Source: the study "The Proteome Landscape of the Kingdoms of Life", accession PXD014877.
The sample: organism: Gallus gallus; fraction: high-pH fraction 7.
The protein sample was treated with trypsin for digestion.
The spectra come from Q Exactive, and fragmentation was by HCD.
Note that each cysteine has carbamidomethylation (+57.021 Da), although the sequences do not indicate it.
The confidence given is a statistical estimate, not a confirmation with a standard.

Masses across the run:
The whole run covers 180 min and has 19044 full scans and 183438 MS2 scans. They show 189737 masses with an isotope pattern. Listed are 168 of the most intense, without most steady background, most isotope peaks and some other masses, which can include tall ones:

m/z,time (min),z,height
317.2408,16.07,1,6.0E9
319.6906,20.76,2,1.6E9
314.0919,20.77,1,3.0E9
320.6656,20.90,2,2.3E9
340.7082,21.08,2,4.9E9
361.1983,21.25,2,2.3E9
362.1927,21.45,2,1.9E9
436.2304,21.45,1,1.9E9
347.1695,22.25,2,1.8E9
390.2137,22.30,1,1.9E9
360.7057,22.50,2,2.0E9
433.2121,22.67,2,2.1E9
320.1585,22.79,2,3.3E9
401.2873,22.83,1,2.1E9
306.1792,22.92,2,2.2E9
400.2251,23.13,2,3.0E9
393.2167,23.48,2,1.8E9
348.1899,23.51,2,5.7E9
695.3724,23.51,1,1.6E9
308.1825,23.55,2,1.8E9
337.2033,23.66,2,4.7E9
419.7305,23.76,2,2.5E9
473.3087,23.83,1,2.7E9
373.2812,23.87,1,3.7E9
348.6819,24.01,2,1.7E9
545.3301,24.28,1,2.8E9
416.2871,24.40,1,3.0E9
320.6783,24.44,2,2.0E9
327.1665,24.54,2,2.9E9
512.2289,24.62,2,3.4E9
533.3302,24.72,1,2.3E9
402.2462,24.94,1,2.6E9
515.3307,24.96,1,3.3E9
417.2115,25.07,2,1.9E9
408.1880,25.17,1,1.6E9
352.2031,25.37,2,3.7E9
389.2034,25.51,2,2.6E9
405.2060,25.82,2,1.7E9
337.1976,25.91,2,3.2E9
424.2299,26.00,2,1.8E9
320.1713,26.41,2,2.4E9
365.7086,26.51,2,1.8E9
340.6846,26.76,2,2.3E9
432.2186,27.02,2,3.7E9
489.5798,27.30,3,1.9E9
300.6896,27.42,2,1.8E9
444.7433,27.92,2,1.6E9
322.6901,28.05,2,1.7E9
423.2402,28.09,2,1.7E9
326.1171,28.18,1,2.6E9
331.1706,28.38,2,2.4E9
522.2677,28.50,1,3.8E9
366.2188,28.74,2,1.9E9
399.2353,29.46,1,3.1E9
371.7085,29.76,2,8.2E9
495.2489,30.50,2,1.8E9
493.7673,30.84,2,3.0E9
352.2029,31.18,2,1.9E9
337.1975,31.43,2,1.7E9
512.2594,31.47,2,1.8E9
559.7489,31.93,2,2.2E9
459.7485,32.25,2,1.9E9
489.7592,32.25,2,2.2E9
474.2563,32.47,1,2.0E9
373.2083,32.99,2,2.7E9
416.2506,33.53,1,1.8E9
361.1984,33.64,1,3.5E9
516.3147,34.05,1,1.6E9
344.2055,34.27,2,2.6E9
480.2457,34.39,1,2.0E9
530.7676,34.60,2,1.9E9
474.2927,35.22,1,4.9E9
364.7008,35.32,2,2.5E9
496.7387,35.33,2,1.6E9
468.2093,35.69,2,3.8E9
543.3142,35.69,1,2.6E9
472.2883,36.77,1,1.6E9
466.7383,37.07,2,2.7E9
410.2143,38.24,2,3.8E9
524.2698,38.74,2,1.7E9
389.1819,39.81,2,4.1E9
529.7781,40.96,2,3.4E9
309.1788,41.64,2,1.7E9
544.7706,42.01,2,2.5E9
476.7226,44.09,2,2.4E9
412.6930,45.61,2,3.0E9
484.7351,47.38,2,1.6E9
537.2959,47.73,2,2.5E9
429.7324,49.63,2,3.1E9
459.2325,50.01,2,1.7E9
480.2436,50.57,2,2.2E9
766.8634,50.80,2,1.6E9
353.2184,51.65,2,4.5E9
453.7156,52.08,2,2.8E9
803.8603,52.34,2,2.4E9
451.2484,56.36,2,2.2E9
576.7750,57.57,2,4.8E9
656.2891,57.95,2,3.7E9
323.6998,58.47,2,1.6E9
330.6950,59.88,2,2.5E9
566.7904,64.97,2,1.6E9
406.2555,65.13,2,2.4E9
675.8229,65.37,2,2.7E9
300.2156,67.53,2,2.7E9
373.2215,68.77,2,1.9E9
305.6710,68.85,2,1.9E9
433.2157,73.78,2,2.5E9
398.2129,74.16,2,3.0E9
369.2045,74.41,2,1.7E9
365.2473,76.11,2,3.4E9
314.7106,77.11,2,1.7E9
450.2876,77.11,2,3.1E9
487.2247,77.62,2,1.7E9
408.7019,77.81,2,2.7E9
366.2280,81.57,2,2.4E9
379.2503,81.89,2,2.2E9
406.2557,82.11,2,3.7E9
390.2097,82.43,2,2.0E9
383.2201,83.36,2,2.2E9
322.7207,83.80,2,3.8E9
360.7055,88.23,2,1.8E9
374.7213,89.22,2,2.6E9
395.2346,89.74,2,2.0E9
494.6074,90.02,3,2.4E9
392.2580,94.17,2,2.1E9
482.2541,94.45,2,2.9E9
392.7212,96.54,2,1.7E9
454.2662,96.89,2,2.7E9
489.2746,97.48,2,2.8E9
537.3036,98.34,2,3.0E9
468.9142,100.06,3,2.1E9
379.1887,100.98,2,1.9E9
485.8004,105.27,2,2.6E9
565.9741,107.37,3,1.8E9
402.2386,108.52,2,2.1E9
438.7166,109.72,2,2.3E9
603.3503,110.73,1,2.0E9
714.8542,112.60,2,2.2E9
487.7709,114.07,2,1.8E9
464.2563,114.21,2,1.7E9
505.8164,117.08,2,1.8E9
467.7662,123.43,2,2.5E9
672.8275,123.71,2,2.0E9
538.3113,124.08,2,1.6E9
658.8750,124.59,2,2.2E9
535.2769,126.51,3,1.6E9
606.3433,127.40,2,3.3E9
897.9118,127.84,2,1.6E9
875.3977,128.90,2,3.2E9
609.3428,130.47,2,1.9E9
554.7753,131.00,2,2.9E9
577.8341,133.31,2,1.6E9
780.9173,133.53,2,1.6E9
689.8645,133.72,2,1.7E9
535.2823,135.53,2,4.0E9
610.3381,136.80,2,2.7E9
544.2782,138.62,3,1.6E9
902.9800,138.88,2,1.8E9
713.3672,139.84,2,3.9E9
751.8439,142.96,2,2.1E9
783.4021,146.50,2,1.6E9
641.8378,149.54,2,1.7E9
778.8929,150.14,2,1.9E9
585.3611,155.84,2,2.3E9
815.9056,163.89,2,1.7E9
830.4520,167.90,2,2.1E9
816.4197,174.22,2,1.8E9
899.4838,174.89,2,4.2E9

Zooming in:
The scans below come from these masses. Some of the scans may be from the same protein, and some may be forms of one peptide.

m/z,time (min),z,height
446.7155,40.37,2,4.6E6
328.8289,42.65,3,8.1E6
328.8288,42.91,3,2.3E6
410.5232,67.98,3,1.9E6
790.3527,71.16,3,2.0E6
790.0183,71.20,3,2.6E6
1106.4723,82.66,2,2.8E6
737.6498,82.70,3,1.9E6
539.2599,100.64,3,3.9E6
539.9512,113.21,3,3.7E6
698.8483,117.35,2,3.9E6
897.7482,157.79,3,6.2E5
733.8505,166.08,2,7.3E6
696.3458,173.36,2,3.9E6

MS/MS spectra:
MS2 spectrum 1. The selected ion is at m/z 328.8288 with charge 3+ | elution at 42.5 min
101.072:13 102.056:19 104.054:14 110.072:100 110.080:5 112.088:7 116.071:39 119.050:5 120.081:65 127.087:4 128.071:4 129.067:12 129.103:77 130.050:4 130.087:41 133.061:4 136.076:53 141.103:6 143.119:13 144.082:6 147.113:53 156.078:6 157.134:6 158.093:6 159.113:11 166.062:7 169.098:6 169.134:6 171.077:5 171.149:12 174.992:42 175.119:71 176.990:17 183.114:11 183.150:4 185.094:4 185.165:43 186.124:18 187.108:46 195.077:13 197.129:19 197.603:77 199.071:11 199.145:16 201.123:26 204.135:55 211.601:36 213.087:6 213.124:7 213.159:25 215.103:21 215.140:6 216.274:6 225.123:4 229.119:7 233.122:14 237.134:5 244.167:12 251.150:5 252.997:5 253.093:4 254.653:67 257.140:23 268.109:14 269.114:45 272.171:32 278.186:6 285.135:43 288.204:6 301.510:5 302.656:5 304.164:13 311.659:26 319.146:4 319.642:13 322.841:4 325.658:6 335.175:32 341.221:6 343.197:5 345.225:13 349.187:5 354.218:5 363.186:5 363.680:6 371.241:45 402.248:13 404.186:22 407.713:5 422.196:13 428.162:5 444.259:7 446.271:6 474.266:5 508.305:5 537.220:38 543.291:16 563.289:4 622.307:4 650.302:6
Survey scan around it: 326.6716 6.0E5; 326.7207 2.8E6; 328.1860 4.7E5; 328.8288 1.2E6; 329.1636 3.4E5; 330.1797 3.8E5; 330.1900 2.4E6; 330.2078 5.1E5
Ranking: {"HFHDIMGK": 0.99}
Marked peaks:
147.113 y1
204.135 y2
335.175 y3
563.289 y5
285.135 b2
422.196 b3
211.601 b3 2+
537.220 b4
269.114 b4 2+
650.302 b5
325.658 b5 2+
129.103 y1-H2O
130.087 y1-NH3
186.124 y2-H2O
187.108 y2-NH3
404.186 b3-H2O
257.140 a2
622.307 a5
104.054 imm M
110.072 imm H
120.081 imm F

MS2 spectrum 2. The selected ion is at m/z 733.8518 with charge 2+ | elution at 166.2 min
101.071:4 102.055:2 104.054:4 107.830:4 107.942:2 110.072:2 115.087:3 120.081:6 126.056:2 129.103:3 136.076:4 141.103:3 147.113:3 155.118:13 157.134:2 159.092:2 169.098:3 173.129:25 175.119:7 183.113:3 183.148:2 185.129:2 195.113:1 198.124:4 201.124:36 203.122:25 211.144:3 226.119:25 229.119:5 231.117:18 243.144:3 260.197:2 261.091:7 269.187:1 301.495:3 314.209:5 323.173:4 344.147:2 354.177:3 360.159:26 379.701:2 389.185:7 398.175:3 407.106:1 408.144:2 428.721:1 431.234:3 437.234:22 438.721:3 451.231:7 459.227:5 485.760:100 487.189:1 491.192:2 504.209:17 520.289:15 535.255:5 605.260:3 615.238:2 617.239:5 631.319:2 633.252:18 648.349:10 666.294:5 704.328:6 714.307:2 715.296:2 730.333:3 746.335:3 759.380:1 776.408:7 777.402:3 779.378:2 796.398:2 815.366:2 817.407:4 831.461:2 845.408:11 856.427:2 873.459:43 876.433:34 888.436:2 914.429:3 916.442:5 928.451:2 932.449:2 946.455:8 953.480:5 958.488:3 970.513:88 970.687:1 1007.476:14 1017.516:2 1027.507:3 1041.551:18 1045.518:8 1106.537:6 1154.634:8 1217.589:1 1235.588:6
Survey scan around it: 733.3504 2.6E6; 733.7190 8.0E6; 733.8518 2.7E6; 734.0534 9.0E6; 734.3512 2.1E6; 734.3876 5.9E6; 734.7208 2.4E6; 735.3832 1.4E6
Ranking: {"VMEVMPLMCDLK as its M+1 isotope": 0.99}
Marked peaks:
147.113 y1
260.197 y2
535.255 y4
666.294 y5
779.378 y6
876.433 y7
438.721 y7 2+
1007.476 y8
1106.537 y9
1235.588 y10
231.117 b2
360.159 b3
459.227 b4
129.103 y1-H2O
1217.589 y10-H2O
203.122 a2
431.234 a4
102.055 imm E
104.054 imm M

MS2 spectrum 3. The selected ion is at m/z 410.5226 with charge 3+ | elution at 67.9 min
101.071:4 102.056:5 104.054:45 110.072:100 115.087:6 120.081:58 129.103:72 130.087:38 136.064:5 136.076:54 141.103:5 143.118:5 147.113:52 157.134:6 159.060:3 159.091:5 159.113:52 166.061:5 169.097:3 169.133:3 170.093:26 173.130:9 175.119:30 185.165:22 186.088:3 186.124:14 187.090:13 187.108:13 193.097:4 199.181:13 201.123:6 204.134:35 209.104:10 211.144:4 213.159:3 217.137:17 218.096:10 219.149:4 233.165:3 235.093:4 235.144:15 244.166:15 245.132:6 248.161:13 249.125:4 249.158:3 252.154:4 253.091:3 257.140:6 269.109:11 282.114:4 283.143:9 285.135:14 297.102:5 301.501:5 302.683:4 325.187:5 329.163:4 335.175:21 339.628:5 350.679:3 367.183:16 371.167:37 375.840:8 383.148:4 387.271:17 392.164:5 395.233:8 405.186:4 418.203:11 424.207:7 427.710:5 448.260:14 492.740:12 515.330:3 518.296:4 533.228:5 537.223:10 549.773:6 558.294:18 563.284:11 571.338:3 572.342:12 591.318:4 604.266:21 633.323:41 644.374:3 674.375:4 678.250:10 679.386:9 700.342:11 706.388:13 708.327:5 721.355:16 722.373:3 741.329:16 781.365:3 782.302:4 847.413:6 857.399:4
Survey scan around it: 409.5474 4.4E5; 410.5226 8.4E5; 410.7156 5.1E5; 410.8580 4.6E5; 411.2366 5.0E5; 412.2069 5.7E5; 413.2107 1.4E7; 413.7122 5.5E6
Against scan 1, this peptide measures about 245.08 Da heavier. Shared peaks include scan 1's y1, y2, y3 and y5. Shifted by that mass: that scan's b4 to 782.302 (b6 here).
Ranking: {"NMHFHDIMGK": 0.99}
Marked peaks:
147.113 y1
204.134 y2
335.175 y3
448.260 y4
563.284 y5
700.342 y6
350.679 y6 2+
847.413 y7
424.207 y7 2+
283.143 y7 3+
492.740 y8 2+
383.148 b3
782.302 b6
129.103 y1-H2O
130.087 y1-NH3
186.124 y2-H2O
187.108 y2-NH3
533.228 b9-H2O 2+
218.096 a2
537.223 int. HFHD
104.054 imm M
110.072 imm H
120.081 imm F

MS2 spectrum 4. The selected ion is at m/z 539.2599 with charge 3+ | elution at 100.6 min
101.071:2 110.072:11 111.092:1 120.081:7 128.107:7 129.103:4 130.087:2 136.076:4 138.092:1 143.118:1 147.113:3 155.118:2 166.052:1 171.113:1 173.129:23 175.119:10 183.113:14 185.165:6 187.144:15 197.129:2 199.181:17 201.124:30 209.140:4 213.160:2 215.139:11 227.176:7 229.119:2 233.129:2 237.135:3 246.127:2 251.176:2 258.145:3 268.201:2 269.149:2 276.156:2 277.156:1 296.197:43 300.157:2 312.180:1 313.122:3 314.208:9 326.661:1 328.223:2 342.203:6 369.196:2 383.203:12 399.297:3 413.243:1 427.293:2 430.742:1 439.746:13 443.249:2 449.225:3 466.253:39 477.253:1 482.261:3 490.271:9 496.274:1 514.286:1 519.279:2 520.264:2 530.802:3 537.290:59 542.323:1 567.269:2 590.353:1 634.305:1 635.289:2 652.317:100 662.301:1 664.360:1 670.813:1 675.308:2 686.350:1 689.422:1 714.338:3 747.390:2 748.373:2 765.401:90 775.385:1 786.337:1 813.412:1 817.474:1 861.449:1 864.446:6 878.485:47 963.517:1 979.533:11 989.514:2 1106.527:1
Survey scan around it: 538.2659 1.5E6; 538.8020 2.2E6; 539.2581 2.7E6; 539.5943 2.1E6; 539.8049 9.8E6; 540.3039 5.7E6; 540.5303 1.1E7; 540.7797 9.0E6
Ranking: {"HVCLGFVQHFDEK": 0.90}
Marked peaks:
147.113 y1
276.156 y2
675.308 y5
1106.527 y9
237.135 b2
567.269 b5
714.338 b6
813.412 b7
670.813 b11 2+
129.103 y1-H2O
130.087 y1-NH3
258.145 y2-H2O
786.337 y6-NH3
662.301 b11-NH3 2+
209.140 a2
101.071 imm Q
110.072 imm H
120.081 imm F

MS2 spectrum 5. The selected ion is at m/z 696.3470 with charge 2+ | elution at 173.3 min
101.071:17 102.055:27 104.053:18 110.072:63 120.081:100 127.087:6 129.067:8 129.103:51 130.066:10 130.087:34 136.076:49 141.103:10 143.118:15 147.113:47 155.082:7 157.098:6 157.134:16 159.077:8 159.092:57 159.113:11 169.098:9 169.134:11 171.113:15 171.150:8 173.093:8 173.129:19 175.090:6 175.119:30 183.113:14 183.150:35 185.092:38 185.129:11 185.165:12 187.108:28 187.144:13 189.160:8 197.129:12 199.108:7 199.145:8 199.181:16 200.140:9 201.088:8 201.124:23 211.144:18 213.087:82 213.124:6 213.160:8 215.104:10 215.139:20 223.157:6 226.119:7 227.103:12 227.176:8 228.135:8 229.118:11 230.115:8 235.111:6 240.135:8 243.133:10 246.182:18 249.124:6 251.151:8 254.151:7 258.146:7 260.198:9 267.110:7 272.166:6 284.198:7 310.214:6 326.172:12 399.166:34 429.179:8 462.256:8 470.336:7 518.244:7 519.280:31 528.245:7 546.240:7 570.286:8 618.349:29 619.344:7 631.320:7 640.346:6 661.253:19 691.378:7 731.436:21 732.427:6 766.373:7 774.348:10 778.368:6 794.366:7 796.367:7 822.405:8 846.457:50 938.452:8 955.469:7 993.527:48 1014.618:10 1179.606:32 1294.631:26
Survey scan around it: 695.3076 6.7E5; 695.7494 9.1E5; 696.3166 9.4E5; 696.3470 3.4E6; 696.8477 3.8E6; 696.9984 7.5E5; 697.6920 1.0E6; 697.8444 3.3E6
Ranking: {"PDWFDIVGSEVK": 0.99}
Marked peaks:
147.113 y1
246.182 y2
462.256 y4
519.280 y5
618.349 y6
731.436 y7
846.457 y8
993.527 y9
1179.606 y10
1294.631 y11
213.087 b2
399.166 b3
546.240 b4
774.348 b6
129.103 y1-H2O
130.087 y1-NH3
185.092 a2
518.244 a4
157.098 int. VG
185.165 int. IV-CO
201.124 int. DI-CO
213.160 int. IV
229.118 int. DI
102.055 imm E
120.081 imm F
159.092 imm W

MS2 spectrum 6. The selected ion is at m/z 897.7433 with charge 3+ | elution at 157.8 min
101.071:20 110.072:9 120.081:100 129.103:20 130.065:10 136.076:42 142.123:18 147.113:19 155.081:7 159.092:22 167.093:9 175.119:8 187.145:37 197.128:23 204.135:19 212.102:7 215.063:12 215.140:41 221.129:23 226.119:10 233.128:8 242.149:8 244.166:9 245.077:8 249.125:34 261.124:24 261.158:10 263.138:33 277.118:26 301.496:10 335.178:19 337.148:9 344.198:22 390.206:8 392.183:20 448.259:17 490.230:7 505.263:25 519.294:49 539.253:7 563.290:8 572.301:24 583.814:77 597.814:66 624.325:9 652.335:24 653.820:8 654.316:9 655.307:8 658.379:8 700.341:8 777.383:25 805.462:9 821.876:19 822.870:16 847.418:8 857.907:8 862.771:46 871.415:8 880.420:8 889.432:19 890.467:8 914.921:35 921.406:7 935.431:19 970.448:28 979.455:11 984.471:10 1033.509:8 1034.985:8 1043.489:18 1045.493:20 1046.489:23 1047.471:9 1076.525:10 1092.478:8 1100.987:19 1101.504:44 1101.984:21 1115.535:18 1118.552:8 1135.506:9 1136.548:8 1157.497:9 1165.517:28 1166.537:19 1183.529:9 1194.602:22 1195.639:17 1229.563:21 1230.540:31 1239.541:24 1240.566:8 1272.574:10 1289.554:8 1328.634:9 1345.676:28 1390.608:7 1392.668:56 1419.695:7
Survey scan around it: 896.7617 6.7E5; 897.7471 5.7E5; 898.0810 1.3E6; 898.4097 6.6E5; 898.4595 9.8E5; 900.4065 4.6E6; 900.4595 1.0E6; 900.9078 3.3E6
Against scan 3, the neutral mass is about 1461.66 Da heavier. The peaks in common include scan 3's y1, y2, y3, y4, y5, y6 and y7.
Ranking: {"ITFEDEQSVDQAVNMHFHDIMGK": 0.99}
Marked peaks:
147.113 y1
204.135 y2
335.178 y3
448.259 y4
563.290 y5
700.341 y6
847.418 y7
984.471 y8
1115.535 y9
1229.563 y10
1328.634 y11
821.876 y14 2+
871.415 y15 2+
914.921 y16 2+
1043.489 y18 2+
1100.987 y19 2+
1165.517 y20 2+
1289.554 y22 2+
215.140 b2
129.103 y1-H2O
970.448 y17-NH3 2+
1034.985 y18-NH3 2+
1092.478 y19-NH3 2+
1230.540 y21-NH3 2+
197.128 b2-H2O
344.198 b3-H2O
187.145 a2
101.071 imm Q
110.072 imm H
120.081 imm F

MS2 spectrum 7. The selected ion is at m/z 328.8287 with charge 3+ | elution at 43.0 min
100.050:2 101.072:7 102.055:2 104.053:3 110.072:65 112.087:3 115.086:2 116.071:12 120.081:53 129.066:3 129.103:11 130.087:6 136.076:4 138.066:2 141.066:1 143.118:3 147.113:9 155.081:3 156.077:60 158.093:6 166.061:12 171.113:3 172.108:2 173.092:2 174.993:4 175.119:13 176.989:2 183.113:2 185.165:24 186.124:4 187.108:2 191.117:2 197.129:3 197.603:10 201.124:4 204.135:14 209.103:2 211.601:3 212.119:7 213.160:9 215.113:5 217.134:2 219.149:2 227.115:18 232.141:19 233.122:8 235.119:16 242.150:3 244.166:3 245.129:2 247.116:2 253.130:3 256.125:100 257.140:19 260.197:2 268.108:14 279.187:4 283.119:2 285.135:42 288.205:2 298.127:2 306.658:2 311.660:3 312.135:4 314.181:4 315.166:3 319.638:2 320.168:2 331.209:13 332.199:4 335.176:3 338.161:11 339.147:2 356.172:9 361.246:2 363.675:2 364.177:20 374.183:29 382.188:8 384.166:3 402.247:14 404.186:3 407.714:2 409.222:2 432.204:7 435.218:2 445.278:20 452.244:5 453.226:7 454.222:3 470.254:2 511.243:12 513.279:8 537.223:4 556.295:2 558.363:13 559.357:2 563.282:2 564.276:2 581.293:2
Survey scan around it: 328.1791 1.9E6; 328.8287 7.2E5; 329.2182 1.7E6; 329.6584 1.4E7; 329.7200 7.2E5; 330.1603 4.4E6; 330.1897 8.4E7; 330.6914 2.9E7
Same precursor as scan 1. Recurring here: scan 1's b2, b3 2+, b4, y1, y2, y3 and y5.
Ranking: {"HFHDIMGK": 0.75}
Marked peaks:
147.113 y1
204.135 y2
335.176 y3
563.282 y5
285.135 b2
211.601 b3 2+
537.223 b4
129.103 y1-H2O
130.087 y1-NH3
186.124 y2-H2O
187.108 y2-NH3
404.186 b3-H2O
257.140 a2
104.053 imm M
110.072 imm H
120.081 imm F

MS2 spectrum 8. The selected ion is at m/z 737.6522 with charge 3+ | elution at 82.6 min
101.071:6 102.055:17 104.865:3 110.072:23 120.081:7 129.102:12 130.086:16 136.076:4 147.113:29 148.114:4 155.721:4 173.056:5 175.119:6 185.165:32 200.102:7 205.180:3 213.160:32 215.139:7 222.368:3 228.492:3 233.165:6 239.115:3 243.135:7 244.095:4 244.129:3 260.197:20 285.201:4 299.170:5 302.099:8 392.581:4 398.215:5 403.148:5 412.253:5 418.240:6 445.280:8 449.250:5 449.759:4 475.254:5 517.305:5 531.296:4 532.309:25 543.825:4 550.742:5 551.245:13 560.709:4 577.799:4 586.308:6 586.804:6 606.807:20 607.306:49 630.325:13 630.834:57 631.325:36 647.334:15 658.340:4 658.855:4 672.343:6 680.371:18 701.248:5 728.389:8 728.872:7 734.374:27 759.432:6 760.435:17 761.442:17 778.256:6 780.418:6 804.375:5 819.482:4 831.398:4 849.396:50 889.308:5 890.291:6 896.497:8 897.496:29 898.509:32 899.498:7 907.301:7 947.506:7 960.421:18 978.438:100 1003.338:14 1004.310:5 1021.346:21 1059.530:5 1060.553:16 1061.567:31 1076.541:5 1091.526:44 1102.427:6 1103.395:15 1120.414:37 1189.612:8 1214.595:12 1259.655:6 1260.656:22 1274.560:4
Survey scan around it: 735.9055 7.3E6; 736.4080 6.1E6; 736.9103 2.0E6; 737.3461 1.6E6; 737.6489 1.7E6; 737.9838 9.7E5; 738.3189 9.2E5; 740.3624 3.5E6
Ranking: {"DGETCNTENVIEDSDSGQIK": 0.99}
Marked peaks:
147.113 y1
260.197 y2
445.280 y4
532.309 y5
647.334 y6
734.374 y7
849.396 y8
978.438 y9
1091.526 y10
173.056 b2
302.099 b3
403.148 b4
778.256 b7
907.301 b8
1021.346 b9
1120.414 b10
129.102 y1-H2O
130.086 y1-NH3
831.398 y8-H2O
960.421 y9-H2O
586.804 y11-H2O 2+
889.308 b8-H2O
890.291 b8-NH3
1003.338 b9-H2O
1004.310 b9-NH3
1102.427 b10-H2O
1103.395 b10-NH3
299.170 int. GQI
101.071 imm Q
102.055 imm E

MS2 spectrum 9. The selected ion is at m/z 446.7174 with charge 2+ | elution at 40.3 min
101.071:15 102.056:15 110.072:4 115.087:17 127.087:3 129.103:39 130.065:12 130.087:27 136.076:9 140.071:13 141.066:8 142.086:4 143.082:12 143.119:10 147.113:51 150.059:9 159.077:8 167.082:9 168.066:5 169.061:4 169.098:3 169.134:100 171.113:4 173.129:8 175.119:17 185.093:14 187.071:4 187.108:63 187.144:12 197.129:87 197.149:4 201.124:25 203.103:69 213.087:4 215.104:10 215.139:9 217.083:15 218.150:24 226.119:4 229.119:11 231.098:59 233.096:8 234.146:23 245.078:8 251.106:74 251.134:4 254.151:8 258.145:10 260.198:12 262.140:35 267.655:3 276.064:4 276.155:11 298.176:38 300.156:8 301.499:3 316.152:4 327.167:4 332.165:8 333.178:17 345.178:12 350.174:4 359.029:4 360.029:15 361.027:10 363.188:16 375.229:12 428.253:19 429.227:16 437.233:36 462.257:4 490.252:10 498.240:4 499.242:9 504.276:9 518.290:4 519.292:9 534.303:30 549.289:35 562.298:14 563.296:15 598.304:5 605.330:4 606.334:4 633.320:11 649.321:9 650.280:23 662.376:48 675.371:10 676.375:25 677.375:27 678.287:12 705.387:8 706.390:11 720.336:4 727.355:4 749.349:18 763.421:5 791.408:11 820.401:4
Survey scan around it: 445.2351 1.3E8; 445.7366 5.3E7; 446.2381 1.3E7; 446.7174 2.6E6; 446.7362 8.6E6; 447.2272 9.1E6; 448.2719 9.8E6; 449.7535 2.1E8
Ranking: {"AAVCDLDK as its M+1 isotope": 0.90}
Marked peaks:
147.113 y1
262.140 y2
375.229 y3
490.252 y4
650.280 y5
749.349 y6
820.401 y7
143.082 b2
129.103 y1-H2O
130.087 y1-NH3
115.087 a2

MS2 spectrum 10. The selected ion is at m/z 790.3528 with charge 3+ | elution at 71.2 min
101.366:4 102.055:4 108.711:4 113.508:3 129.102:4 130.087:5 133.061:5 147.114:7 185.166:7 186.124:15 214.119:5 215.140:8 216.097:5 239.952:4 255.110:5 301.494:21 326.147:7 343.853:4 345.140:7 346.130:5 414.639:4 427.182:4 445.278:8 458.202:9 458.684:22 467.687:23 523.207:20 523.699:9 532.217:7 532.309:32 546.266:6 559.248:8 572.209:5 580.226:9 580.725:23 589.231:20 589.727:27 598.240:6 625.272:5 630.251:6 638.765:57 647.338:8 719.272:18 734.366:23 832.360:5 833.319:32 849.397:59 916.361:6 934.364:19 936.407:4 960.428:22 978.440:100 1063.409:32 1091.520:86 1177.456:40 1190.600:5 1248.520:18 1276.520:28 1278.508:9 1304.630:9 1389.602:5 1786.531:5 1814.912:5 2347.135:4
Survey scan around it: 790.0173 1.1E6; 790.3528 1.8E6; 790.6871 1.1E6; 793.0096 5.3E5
Ranking: {"RDGETCNTENVIEDSDSGQIK as its M+2 isotope": 0.99}
Marked peaks:
147.114 y1
445.278 y4
532.309 y5
647.338 y6
734.366 y7
849.397 y8
978.440 y9
1091.520 y10
546.266 y10 2+
1190.600 y11
1304.630 y12
458.202 b4
559.248 b5
719.272 b6
833.319 b7
934.364 b8
467.687 b8 2+
1063.409 b9
532.217 b9 2+
1177.456 b10
589.231 b10 2+
1276.520 b11
638.765 b11 2+
1389.602 b12
129.102 y1-H2O
130.087 y1-NH3
832.360 y8-NH3
960.428 y9-H2O
255.110 b2-NH3
916.361 b8-H2O
458.684 b8-H2O 2+
523.207 b9-H2O 2+
523.699 b9-NH3 2+
580.226 b10-H2O 2+
580.725 b10-NH3 2+
630.251 b11-NH3 2+
1248.520 a11
186.124 int. NV-CO
214.119 int. NV
216.097 int. NT
345.140 int. NTE
102.055 imm E

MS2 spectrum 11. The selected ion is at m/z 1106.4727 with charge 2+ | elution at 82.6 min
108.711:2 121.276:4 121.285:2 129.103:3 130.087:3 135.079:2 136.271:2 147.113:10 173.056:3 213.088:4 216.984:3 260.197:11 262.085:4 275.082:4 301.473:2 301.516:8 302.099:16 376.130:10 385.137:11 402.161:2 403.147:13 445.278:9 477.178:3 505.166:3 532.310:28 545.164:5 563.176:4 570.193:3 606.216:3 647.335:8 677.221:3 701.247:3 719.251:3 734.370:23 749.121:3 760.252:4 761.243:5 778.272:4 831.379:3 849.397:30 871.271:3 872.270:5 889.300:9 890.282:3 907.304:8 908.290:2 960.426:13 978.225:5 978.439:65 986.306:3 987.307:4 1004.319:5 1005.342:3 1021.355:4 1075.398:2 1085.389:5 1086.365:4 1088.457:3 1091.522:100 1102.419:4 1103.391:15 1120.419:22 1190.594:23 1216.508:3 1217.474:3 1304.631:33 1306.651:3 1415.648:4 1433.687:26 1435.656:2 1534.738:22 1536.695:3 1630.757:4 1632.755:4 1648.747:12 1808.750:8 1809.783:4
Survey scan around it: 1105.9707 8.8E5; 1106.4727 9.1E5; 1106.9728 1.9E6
Ranking: {"DGETCNTENVIEDSDSGQIK as its M+1 isotope": 0.99}
Marked peaks:
147.113 y1
260.197 y2
445.278 y4
532.310 y5
647.335 y6
734.370 y7
849.397 y8
978.439 y9
1091.522 y10
1190.594 y11
1304.631 y12
1433.687 y13
1534.738 y14
173.056 b2
302.099 b3
403.147 b4
563.176 b5
677.221 b6
778.272 b7
907.304 b8
1021.355 b9
1120.419 b10
129.103 y1-H2O
130.087 y1-NH3
831.379 y8-H2O
960.426 y9-H2O
1630.757 y15-H2O
385.137 b4-H2O
545.164 b5-H2O
760.252 b7-H2O
761.243 b7-NH3
889.300 b8-H2O
890.282 b8-NH3
1004.319 b9-NH3
1102.419 b10-H2O
1103.391 b10-NH3
262.085 int. TC
275.082 int. CN
376.130 int. TCN
477.178 int. TCNT

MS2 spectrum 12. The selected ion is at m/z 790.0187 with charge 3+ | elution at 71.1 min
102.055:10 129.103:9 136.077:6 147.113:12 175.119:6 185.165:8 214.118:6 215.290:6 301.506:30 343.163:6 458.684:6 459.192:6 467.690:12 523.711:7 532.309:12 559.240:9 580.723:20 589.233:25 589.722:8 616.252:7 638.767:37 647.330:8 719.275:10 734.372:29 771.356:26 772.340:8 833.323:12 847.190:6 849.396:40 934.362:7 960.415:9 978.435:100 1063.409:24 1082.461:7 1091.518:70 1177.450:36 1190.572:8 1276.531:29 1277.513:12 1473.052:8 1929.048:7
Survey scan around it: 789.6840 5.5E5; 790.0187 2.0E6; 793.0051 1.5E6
Ranking: {"RDGETCNTENVIEDSDSGQIK as its M+1 isotope": 0.99}
Marked peaks:
147.113 y1
532.309 y5
647.330 y6
734.372 y7
849.396 y8
978.435 y9
1091.518 y10
1190.572 y11
559.240 b5
719.275 b6
833.323 b7
934.362 b8
467.690 b8 2+
1063.409 b9
1177.450 b10
589.233 b10 2+
1276.531 b11
638.767 b11 2+
129.103 y1-H2O
960.415 y9-H2O
458.684 b8-H2O 2+
580.723 b10-NH3 2+
214.118 int. NV
343.163 int. ENV
102.055 imm E

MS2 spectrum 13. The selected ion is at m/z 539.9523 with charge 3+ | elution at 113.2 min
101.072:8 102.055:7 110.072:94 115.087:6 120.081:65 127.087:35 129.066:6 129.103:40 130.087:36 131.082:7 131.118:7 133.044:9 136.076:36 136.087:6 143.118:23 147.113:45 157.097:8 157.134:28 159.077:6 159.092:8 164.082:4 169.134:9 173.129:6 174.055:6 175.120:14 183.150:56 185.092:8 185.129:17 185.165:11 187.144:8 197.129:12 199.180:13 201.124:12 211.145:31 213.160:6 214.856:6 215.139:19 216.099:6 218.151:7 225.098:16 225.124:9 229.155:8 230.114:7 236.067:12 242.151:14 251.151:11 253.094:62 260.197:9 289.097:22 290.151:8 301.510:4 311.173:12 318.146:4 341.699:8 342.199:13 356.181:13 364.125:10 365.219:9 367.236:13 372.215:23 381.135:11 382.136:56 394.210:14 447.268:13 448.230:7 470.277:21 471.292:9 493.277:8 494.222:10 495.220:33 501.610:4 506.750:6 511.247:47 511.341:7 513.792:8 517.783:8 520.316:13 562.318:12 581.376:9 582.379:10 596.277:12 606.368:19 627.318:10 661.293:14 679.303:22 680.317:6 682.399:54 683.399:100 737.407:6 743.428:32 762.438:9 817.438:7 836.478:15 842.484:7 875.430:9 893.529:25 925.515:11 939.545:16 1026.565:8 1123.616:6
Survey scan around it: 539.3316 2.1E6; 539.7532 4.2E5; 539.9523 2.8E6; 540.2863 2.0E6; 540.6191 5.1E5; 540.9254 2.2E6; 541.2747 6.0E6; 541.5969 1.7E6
Ranking: {"DHELPSPVHLQFAK": 0.99}
Marked peaks:
147.113 y1
218.151 y2
365.219 y3
493.277 y4
606.368 y5
743.428 y6
372.215 y6 2+
842.484 y7
939.545 y8
470.277 y8 2+
1026.565 y9
513.792 y9 2+
562.318 y10 2+
501.610 y13 3+
253.094 b2
382.136 b3
495.220 b4
679.303 b6
875.430 b8
506.750 b9 2+
627.318 b11 2+
129.103 y1-H2O
130.087 y1-NH3
201.124 y2-NH3
364.125 b3-H2O
661.293 b6-H2O
225.098 a2
101.072 imm Q
102.055 imm E
110.072 imm H
120.081 imm F

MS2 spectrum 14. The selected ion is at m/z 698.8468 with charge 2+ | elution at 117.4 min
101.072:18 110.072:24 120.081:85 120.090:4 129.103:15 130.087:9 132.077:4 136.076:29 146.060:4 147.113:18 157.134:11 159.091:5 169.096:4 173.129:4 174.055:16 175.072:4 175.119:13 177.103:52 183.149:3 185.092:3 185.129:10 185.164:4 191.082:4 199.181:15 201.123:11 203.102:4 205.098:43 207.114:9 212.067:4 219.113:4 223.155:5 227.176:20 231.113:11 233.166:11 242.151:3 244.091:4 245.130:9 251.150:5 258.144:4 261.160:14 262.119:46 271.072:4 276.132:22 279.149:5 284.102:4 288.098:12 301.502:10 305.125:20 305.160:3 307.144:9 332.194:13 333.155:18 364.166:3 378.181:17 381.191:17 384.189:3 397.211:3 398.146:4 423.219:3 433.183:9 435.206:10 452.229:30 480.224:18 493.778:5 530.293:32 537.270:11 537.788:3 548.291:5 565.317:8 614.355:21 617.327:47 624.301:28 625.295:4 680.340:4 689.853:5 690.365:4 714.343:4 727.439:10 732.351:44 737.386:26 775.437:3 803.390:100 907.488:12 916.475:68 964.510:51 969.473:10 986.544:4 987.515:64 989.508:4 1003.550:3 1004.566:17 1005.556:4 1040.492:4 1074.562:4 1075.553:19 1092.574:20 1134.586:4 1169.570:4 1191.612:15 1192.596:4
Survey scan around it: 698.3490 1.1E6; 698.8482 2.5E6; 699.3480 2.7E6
Ranking: {"NW[+3.9949]QGGILSGGFEK": 0.90}
Marked peaks:
147.113 y1
423.219 y3
537.270 y5
624.301 y6
737.386 y7
907.488 y9
964.510 y10
1092.574 y11
305.125 b2
433.183 b3
129.103 y1-H2O
130.087 y1-NH3
258.144 y2-H2O
1074.562 y11-H2O
1075.553 y11-NH3
537.788 y11-H2O 2+
288.098 b2-NH3
101.072 imm Q
120.081 imm F
159.091 imm W
Another precursor seems to contribute: GFGFAIADSPTGQK [z=2] - b2 205.098, b3 262.119, y3 332.194, b5 480.224, y5 530.293, y6 617.327, y7 732.351, y8 803.390, y9 916.475, y10 987.515, y11 1134.586

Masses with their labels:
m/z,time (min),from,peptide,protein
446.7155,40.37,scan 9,AAVCDLDK as its M+1 isotope,ZFYVE16
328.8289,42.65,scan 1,HFHDIMGK,DAZAP1
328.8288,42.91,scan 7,HFHDIMGK (uncertain),"DAZAP1, if the peptide is right"
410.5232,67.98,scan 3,NMHFHDIMGK,DAZAP1
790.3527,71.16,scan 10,RDGETCNTENVIEDSDSGQIK as its M+2 isotope,ZFYVE16
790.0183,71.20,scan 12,RDGETCNTENVIEDSDSGQIK as its M+1 isotope,ZFYVE16
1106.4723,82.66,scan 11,DGETCNTENVIEDSDSGQIK as its M+1 isotope,ZFYVE16
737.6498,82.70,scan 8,DGETCNTENVIEDSDSGQIK,ZFYVE16
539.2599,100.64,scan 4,HVCLGFVQHFDEK,PDPR
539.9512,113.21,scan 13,DHELPSPVHLQFAK,ZFYVE16
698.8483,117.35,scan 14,NW[+3.9949]QGGILSGGFEK,PDPR
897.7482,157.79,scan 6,ITFEDEQSVDQAVNMHFHDIMGK,DAZAP1
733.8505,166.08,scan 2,VMEVMPLMCDLK as its M+1 isotope,PDPR
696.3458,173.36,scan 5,PDWFDIVGSEVK,PDPR

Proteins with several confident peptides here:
- Scans 1, 3 and 6: 3 peptides of DAZ-associated protein 1 (DAZAP1, Q96EP5, Homo sapiens). These scans cover residues 159-181 of its 407 residues. Scan 7 may belong here too.
- Scans 2, 4, 5 and 14: 4 peptides of Pyruvate dehydrogenase phosphatase regulatory subunit, mitochondrial (PDPR, F1NG59). These scans cover residues 356-368, 495-506, 565-576 and 872-884 of its 940 residues.
- Scans 8, 9, 10, 11, 12 and 13: 4 peptides of Zinc finger FYVE domain-containing protein (ZFYVE16, A0A8V0Y068). These scans cover residues 7-14, 452-472 and 1404-1417 of its 1505 residues.